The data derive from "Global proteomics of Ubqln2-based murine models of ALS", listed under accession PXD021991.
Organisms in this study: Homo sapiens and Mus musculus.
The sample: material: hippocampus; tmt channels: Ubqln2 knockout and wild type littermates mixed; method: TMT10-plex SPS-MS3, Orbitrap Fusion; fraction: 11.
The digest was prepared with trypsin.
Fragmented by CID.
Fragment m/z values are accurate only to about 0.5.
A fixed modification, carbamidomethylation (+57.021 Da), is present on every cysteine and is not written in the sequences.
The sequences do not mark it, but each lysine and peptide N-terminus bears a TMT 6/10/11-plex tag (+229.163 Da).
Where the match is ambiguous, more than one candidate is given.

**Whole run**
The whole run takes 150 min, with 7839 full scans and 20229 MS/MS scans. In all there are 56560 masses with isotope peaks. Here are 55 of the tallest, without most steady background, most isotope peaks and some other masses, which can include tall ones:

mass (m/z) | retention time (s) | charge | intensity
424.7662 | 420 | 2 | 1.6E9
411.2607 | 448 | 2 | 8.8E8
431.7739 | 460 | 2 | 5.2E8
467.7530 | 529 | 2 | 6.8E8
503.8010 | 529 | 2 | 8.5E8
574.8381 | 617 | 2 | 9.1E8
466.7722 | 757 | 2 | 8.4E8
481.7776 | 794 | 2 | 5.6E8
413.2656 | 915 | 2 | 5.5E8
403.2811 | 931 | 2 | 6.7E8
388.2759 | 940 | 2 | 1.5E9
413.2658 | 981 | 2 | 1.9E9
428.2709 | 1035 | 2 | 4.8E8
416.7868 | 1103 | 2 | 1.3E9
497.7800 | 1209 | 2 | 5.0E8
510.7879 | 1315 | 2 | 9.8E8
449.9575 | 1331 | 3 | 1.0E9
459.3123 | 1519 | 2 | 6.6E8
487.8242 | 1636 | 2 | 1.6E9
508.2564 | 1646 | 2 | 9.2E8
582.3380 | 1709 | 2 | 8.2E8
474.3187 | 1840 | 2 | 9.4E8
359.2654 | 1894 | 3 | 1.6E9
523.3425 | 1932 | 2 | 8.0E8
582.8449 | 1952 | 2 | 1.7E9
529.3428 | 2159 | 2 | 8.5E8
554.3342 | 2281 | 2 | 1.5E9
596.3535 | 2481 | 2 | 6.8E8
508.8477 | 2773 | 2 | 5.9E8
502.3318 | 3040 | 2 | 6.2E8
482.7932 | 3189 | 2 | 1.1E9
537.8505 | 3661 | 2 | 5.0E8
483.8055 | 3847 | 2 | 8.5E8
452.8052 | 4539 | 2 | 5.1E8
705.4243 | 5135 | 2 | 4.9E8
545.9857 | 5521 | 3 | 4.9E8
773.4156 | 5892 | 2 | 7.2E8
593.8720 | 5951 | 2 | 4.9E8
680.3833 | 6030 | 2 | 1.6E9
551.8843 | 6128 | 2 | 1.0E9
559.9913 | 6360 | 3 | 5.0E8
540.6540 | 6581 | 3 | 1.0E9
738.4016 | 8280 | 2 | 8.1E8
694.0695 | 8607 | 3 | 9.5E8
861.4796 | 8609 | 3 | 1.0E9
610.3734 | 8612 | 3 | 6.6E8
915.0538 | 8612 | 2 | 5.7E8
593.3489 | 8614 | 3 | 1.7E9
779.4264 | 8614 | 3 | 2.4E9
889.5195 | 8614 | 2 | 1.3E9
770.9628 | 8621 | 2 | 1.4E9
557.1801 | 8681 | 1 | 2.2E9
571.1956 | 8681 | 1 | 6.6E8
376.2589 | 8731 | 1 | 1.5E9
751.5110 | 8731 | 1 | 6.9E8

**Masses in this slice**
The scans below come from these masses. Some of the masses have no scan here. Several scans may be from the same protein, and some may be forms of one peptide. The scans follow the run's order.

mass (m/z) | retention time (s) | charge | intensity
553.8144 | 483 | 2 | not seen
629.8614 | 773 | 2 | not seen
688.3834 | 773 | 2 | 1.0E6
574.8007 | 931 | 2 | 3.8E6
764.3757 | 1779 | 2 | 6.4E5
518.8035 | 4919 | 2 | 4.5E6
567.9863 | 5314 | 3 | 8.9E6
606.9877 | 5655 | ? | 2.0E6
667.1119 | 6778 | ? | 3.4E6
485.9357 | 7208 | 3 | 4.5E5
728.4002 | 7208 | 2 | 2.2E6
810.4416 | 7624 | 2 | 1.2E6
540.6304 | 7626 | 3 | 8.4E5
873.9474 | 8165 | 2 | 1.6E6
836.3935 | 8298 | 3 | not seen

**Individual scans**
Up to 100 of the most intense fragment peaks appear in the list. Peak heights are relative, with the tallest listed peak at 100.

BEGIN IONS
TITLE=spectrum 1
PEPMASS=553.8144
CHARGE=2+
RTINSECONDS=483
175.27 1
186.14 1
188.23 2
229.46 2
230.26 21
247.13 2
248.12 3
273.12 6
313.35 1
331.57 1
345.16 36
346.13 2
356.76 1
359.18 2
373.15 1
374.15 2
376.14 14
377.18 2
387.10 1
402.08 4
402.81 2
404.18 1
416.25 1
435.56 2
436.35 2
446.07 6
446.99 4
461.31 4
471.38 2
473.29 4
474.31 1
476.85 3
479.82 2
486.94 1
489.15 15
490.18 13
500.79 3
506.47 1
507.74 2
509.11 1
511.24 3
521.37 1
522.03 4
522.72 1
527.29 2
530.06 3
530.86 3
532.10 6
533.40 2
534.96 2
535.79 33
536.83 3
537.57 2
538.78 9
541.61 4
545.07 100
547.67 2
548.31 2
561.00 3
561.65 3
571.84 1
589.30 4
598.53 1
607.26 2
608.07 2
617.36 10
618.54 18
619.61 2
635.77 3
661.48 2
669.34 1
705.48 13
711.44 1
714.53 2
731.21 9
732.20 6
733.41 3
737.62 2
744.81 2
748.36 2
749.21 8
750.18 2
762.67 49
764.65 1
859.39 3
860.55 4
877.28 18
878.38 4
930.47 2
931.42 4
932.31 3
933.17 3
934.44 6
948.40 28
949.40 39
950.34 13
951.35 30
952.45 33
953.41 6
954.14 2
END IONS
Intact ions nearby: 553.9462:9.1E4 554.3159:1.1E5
Ions assigned:
m/z 376.14: y1
m/z 618.54: y4
m/z 705.48: y5
m/z 762.67: y6
m/z 345.16: b1
m/z 402.08: b2
m/z 489.15: b3
m/z 617.36: b5
m/z 731.21: b6
m/z 473.29: y2-NH3
m/z 374.15: a2
m/z 461.31: a3
m/z 589.30: a5
m/z 545.07: parent-H2O²⁺
m/z 377.18: y1 M+1
m/z 474.31: y2-NH3 M+1
m/z 619.61: y4 M+1
Proposed peptide: DGSGANK
Conf.: confident, 99%
Source protein: Proline dehydrogenase 1, mitochondrial (Prodh, Q9WU79)

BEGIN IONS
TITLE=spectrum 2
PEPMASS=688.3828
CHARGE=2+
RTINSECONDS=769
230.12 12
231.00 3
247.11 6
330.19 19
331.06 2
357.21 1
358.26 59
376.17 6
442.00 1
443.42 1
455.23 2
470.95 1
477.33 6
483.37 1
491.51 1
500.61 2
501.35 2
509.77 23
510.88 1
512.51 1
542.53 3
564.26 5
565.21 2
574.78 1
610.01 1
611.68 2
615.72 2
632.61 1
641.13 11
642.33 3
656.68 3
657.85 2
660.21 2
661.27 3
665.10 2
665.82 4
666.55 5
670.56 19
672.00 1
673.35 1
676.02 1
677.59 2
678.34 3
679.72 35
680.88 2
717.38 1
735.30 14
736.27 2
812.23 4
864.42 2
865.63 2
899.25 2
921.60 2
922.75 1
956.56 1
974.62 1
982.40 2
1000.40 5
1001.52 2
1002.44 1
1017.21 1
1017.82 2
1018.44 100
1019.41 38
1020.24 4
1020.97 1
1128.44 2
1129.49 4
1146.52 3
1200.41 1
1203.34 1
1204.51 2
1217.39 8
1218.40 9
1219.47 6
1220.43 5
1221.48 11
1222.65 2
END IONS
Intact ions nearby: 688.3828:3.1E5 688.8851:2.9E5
Ions assigned:
m/z 376.17: y1
m/z 477.33: y2
m/z 564.26: y3
m/z 678.34: y4
m/z 735.30: y5
m/z 864.42: y6
m/z 1018.44: y8
m/z 509.77: y8²⁺
m/z 641.13: b4
m/z 812.23: b6
m/z 660.21: y4-H2O
m/z 661.27: y4-NH3
m/z 330.19: a1
m/z 358.26: b1 or y1-H2O
m/z 679.72: parent-H2O²⁺
m/z 565.21: y3 M+1
m/z 642.33: b4 M+1
m/z 736.27: y5 M+1
m/z 1019.41: y8 M+1
Proposed peptide: QPGEGNSTK
Conf.: confident, 99%
Source protein: A-kinase anchor protein 7 isoform alpha (Akap7, O55074)

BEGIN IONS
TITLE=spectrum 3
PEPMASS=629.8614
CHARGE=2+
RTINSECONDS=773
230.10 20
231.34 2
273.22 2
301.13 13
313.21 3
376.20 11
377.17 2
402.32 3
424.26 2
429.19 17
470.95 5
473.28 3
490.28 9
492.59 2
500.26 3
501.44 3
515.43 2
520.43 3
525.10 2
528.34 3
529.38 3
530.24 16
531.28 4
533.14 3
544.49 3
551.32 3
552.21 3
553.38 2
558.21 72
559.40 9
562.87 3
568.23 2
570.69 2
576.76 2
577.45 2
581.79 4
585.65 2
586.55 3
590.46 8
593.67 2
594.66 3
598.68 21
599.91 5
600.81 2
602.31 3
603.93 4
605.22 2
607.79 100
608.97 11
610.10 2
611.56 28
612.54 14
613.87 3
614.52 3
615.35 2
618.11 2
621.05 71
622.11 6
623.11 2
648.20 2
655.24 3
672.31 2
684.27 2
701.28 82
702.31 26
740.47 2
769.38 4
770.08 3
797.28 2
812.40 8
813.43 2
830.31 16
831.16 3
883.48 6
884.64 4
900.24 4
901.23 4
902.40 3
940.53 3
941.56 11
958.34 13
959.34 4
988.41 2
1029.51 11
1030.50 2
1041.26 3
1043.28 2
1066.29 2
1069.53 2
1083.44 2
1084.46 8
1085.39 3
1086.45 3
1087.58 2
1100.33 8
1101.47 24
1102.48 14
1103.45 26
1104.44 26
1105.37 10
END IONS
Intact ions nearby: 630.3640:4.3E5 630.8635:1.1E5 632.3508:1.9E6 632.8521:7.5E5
Ions assigned:
m/z 376.20: y1
m/z 490.28: y2
m/z 701.28: y4
m/z 830.31: y5
m/z 958.34: y6
m/z 301.13: b1
m/z 429.19: b2
m/z 558.21: b3
m/z 655.24: b4
m/z 769.38: b5
m/z 883.48: b6
m/z 473.28: y2-NH3
m/z 812.40: y5-H2O
m/z 273.22: a1
m/z 530.24: a3
m/z 621.05: parent-H2O²⁺
m/z 377.17: y1 M+1
m/z 559.40: b3 M+1
m/z 702.31: y4 M+1
m/z 831.16: y5 M+1
m/z 884.64: b6 M+1
m/z 959.34: y6 M+1
Proposed peptide: AQEPNNK
Conf.: confident, 99%
Source protein: TRAF3-interacting protein 1 (Traf3ip1, Q149C2)

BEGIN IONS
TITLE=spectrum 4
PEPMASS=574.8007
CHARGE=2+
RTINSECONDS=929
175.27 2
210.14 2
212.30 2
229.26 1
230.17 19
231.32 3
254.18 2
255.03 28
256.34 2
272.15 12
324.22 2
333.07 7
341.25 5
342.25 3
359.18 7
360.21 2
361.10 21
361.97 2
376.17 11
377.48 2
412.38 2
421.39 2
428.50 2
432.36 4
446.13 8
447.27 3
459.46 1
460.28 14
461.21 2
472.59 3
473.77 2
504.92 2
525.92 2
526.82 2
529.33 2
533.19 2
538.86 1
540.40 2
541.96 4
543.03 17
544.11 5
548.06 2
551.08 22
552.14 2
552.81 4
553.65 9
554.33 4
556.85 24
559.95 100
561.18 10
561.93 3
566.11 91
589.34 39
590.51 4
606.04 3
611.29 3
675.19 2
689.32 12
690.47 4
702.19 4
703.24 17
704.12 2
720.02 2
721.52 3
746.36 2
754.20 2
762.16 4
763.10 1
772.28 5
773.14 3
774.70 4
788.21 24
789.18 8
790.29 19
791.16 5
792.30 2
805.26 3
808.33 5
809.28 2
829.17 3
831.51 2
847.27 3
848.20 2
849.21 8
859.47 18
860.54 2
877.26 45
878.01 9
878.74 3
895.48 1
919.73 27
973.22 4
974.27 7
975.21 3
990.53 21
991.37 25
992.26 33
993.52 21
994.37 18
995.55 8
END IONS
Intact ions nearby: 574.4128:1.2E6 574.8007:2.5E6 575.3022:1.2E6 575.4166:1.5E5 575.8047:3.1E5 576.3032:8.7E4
Ions assigned:
m/z 272.15: y2
m/z 359.18: y3
m/z 446.13: y4
m/z 559.95: y5
m/z 689.32: y6
m/z 788.21: y7
m/z 361.10: b1
m/z 460.28: b2
m/z 589.34: b3
m/z 703.24: b4
m/z 790.29: b5
m/z 877.26: b6
m/z 974.27: b7
m/z 255.03: y2-NH3
m/z 772.28: b5-H2O
m/z 859.47: b6-H2O
m/z 333.07: a1
m/z 566.11: parent-H2O²⁺
m/z 360.21: y3 M+1
m/z 361.97: b1 M+1
m/z 447.27: y4 M+1
m/z 461.21: b2 M+1
m/z 590.51: b3 M+1
m/z 690.47: y6 M+1
m/z 704.12: b4 M+1
m/z 789.18: y7 M+1
m/z 791.16: b5 M+1
m/z 860.54: b6-H2O M+1
m/z 975.21: b7 M+1
Proposed peptide: MVENSSPR
Conf.: confident, 99%
Source protein: Pleckstrin homology domain-containing family A member 6 (Plekha6, Q7TQG1)

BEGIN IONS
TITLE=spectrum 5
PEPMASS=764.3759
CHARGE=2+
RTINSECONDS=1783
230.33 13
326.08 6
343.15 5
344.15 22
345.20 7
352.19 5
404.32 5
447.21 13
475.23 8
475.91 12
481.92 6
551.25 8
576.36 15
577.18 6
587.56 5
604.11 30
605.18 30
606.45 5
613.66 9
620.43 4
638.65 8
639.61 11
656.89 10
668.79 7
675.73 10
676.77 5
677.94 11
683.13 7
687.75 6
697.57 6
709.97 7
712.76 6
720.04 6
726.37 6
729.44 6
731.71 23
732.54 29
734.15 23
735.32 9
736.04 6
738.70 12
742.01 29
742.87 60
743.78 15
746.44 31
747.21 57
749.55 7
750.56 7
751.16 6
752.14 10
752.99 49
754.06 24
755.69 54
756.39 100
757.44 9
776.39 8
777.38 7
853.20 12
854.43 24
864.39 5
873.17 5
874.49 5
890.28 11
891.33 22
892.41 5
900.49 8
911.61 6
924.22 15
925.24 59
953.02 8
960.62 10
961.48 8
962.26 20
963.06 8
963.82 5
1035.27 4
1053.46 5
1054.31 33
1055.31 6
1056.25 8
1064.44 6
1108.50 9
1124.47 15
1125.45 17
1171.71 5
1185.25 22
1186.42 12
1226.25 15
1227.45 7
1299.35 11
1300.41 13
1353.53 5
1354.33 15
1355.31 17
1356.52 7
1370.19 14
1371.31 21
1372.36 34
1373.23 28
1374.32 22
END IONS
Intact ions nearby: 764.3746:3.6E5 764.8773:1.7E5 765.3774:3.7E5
Ions assigned:
m/z 404.32: y3
m/z 752.14: y6
m/z 853.20: y7
m/z 924.22: y8
m/z 1053.46: y9
m/z 344.15: b1
m/z 475.23: b2
m/z 604.11: b3
m/z 776.39: b5
m/z 890.28: b6
m/z 1124.47: b8
m/z 1353.53: b10
m/z 620.43: y5-H2O
m/z 447.21: a2
m/z 576.36: a3
m/z 755.69: parent-H2O²⁺
Proposed peptide: NMEATNAYTQR
Conf.: confident, 99%
Source protein: Leucine zipper protein 1 (Luzp1, Q8R4U7)

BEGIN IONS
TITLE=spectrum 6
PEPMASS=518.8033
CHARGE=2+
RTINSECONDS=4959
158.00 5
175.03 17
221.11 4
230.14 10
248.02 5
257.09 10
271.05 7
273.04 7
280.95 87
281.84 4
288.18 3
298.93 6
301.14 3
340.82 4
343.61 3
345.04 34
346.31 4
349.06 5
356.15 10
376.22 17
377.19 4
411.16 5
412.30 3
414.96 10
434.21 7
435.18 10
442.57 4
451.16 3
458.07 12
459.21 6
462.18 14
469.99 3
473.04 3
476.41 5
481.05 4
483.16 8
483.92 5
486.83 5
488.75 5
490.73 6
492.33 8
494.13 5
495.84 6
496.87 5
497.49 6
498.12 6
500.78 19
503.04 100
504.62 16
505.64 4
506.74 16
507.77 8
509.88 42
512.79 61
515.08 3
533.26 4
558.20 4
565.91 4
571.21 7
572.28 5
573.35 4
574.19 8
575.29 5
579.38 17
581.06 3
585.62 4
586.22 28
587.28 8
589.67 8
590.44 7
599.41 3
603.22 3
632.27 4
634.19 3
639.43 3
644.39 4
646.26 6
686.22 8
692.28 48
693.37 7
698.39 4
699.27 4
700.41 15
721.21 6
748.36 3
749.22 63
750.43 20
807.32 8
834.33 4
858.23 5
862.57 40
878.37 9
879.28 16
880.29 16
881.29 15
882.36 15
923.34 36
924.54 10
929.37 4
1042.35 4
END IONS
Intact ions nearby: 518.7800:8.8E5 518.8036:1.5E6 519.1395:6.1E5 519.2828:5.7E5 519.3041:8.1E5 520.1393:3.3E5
Ions assigned:
m/z 175.03: y1
m/z 288.18: y2
m/z 451.16: y3
m/z 579.38: y5
m/z 692.28: y6
m/z 345.04: b1
m/z 458.07: b2
m/z 515.08: b3
m/z 586.22: b4
m/z 749.22: b5
m/z 862.57: b6
m/z 158.00: y1-NH3
m/z 271.05: y2-NH3
m/z 509.88: parent-H2O²⁺
m/z 587.28: b4 M+1
m/z 693.37: y6 M+1
Proposed peptide: DLGAYLR
Conf.: tentative, 55%

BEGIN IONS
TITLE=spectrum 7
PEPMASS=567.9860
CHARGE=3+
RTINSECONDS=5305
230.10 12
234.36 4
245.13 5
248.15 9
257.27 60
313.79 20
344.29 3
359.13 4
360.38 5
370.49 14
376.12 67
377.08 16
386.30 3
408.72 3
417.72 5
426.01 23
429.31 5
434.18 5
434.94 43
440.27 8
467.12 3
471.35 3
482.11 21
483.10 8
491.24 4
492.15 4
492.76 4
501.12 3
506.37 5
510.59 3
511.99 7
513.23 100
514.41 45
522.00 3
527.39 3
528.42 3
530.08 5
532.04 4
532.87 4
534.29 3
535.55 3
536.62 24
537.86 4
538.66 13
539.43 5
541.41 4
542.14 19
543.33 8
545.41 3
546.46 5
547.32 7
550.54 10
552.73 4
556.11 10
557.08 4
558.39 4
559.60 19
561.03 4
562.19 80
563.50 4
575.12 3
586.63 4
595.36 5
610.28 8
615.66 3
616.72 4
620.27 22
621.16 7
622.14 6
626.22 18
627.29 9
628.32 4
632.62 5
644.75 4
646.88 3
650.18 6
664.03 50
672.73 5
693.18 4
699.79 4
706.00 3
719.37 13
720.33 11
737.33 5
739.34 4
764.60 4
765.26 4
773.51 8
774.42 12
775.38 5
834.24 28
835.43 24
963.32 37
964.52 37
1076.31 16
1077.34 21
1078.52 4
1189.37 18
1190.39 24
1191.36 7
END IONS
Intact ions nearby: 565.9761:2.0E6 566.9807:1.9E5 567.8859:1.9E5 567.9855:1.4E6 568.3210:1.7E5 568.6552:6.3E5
Ions assigned:
m/z 376.12: y1
m/z 513.23: y2
m/z 257.27: y2²⁺
m/z 626.22: y3
m/z 313.79: y3²⁺
m/z 739.34: y4
m/z 434.94: y5²⁺
m/z 542.14: y7²⁺
m/z 491.24: b3
m/z 620.27: b4
m/z 719.37: b5
m/z 834.24: b6
m/z 963.32: b7
m/z 482.11: b7²⁺
m/z 1076.31: b8
m/z 538.66: b8²⁺
m/z 1189.37: b9
m/z 664.03: b10²⁺
m/z 359.13: y1-NH3
m/z 562.19: parent-H2O³⁺
m/z 377.08: y1 M+1
m/z 514.41: y2 M+1
m/z 621.16: b4 M+1
m/z 627.29: y3 M+1
Proposed peptide: SSSEVDELIHK
Conf.: confident, 99%
Source protein: Paralemmin-1 (Palm, Q9Z0P4)

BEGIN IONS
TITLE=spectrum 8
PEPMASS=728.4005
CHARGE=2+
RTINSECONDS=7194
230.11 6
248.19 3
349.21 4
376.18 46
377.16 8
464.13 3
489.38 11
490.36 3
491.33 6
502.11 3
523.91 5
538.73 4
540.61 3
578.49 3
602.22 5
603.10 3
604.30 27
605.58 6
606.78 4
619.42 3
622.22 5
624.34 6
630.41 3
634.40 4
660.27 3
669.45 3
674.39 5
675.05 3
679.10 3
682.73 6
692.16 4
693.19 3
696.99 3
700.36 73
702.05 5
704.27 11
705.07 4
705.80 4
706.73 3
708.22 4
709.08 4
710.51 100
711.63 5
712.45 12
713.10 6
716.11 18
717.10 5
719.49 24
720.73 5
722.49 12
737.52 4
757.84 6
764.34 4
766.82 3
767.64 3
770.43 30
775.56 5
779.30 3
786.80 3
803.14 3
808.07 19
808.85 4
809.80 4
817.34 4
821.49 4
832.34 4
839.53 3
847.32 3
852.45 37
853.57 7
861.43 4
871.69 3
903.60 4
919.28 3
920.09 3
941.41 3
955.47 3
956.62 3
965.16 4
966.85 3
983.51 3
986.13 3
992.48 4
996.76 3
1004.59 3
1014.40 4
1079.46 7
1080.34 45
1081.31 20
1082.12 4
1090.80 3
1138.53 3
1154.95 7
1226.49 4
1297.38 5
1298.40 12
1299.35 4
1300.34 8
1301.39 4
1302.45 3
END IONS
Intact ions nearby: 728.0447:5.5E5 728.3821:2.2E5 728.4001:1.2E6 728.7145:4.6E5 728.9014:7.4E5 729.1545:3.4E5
Ions assigned:
m/z 376.18: y1
m/z 491.33: y2
m/z 604.30: y3
m/z 832.34: y5
m/z 992.48: y6
m/z 1079.46: y7
m/z 464.13: b2
m/z 624.34: b3
m/z 852.45: b5
m/z 1080.34: b7
m/z 349.21: a1
m/z 853.57: b5 M+1
m/z 1081.31: b7 M+1
Proposed peptide: FSCLDLDK
Conf.: confident, 99%
Source protein: Vacuolar protein sorting-associated protein 8 homolog (Vps8, Q0P5W1)

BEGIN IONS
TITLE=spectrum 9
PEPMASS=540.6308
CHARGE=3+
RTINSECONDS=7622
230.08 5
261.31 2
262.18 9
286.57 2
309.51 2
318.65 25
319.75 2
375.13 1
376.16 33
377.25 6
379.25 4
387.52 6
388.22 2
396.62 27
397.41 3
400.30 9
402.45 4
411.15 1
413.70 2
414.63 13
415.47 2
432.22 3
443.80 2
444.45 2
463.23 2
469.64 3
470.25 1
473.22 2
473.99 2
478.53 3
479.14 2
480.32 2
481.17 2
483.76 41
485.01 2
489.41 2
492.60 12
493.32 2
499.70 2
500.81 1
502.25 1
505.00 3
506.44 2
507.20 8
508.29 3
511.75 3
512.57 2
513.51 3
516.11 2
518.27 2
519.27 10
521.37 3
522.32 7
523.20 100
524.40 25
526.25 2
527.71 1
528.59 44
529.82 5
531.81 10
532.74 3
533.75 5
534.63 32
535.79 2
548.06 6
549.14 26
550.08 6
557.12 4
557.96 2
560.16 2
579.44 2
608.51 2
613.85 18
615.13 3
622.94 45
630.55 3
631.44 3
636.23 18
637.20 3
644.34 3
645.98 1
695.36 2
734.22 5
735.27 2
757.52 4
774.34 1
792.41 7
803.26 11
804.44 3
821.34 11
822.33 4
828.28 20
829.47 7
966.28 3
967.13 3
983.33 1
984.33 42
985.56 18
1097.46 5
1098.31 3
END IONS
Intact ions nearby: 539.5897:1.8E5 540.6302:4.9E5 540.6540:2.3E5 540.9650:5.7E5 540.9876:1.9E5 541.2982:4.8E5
Ions assigned:
m/z 376.16: y1
m/z 523.20: y2
m/z 262.18: y2²⁺
m/z 636.23: y3
m/z 318.65: y3²⁺
m/z 400.30: y4²⁺
m/z 443.80: y5²⁺
m/z 631.44: y8²⁺
m/z 734.22: b4
m/z 821.34: b5
m/z 984.33: b6
m/z 492.60: b6²⁺
m/z 1097.46: b7
m/z 549.14: b7²⁺
m/z 622.94: b8²⁺
m/z 803.26: b5-H2O
m/z 483.76: b6-H2O²⁺
m/z 613.85: b8-H2O²⁺
m/z 534.63: parent-H2O³⁺
m/z 377.25: y1 M+1
m/z 524.40: y2 M+1
m/z 637.20: y3 M+1
m/z 735.27: b4 M+1
m/z 804.44: b5-H2O M+1
m/z 822.33: b5 M+1
m/z 1098.31: b7 M+1
Proposed peptide: EIFDSYIM[Oxidation]K
Conf.: confident, 99%
Source protein: Beta-adrenergic receptor kinase 1 (Grk2, Q99MK8)

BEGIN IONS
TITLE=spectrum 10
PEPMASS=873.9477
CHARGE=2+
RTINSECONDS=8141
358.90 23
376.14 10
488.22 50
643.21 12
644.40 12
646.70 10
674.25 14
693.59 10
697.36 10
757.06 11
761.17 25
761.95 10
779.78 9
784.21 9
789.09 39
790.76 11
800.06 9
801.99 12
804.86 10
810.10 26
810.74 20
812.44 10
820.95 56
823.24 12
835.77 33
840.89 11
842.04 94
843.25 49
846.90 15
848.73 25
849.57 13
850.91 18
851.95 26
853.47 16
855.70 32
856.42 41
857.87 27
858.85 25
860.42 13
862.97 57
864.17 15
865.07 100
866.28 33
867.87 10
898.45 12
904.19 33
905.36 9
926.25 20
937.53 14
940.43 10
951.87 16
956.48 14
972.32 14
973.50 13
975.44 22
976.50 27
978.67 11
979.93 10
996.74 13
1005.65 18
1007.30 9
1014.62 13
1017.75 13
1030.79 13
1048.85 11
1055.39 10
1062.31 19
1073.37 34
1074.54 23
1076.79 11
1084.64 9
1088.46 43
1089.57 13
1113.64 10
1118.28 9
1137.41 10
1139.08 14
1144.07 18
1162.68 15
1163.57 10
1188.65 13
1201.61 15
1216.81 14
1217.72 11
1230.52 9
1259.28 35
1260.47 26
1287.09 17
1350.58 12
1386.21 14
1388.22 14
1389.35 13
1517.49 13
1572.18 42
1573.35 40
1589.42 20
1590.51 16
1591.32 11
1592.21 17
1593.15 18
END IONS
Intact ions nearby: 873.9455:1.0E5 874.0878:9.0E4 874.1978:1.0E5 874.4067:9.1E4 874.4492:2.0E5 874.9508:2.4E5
Ions assigned:
m/z 843.25: y8
m/z 972.32: y9
m/z 1073.37: y10
m/z 1259.28: y11
m/z 358.90: b1
m/z 488.22: b2
m/z 674.25: b3
m/z 904.19: b5
m/z 975.44: b6
m/z 1088.46: b7
m/z 1055.39: y10-H2O
m/z 757.06: b4-H2O
m/z 865.07: parent-H2O²⁺
m/z 905.36: b5 M+1
m/z 1074.54: y10 M+1
m/z 1089.57: b7 M+1
m/z 1260.47: y11 M+1
Proposed peptide: EEWTEAIQAVADR
Conf.: confident, 99%
Source protein: RAC-gamma serine/threonine-protein kinase (Akt3, Q9WUA6)

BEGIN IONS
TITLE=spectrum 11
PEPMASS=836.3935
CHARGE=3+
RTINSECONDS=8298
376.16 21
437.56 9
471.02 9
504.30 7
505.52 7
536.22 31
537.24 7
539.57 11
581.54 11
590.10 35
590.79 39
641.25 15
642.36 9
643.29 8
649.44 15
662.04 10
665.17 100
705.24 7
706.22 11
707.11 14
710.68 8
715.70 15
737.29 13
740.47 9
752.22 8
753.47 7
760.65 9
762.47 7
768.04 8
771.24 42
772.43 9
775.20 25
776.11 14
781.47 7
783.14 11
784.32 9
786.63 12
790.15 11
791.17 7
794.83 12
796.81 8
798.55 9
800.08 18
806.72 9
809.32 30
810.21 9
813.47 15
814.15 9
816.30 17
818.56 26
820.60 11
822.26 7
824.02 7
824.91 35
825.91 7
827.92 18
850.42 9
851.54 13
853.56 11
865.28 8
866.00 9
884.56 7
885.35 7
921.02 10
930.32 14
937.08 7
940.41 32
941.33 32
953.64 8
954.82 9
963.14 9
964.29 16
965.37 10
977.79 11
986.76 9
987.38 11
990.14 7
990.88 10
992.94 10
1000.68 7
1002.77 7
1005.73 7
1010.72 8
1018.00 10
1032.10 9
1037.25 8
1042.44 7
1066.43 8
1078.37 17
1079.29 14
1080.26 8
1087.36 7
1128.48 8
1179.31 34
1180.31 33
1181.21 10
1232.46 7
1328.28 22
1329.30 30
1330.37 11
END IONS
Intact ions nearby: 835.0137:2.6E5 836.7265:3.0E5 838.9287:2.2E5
Ions assigned:
m/z 376.16: y1
m/z 536.22: y2
m/z 809.32: y4
m/z 940.41: y5
m/z 1087.36: y6
m/z 665.17: y9²⁺
m/z 715.70: y10²⁺
m/z 822.26: y12²⁺
m/z 1018.00: y15²⁺
m/z 705.24: b4
m/z 865.28: b5
m/z 964.29: b6
m/z 1078.37: b7
m/z 1179.31: b8
m/z 590.10: b8²⁺
m/z 710.68: b11²⁺
m/z 930.32: b14²⁺
m/z 537.24: y2 M+1
m/z 810.21: y4 M+1
m/z 965.37: b6 M+1
m/z 1079.29: b7 M+1
Proposed peptide: ENTMCVNTPGSFMCICK
Conf.: confident, 99%
Source protein: Protein kinase C-binding protein NELL2 (Nell2, Q61220)

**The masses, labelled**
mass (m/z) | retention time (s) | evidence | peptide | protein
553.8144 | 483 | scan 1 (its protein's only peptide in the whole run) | DGSGANK | Prodh (rests on one peptide)
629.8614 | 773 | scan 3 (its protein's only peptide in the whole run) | AQEPNNK | Traf3ip1 (rests on one peptide)
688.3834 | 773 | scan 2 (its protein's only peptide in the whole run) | QPGEGNSTK | Akap7 (rests on one peptide)
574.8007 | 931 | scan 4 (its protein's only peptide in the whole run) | MVENSSPR | Plekha6 (rests on one peptide)
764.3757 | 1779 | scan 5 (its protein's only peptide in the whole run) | NMEATNAYTQR | Luzp1 (rests on one peptide)
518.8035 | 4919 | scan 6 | DLGAYLR (uncertain) | -
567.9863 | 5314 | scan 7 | SSSEVDELIHK | Palm
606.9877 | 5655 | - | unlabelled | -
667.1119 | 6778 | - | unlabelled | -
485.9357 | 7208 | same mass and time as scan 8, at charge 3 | FSCLDLDK | Vps8
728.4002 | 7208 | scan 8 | FSCLDLDK | Vps8
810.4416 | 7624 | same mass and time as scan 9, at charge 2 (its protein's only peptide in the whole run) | EIFDSYIM[Oxidation]K | Grk2 (rests on one peptide)
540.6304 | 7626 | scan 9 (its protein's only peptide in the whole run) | EIFDSYIM[Oxidation]K | Grk2 (rests on one peptide)
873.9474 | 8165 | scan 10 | EEWTEAIQAVADR | Akt3
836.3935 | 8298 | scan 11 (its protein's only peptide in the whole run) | ENTMCVNTPGSFMCICK | Nell2 (rests on one peptide)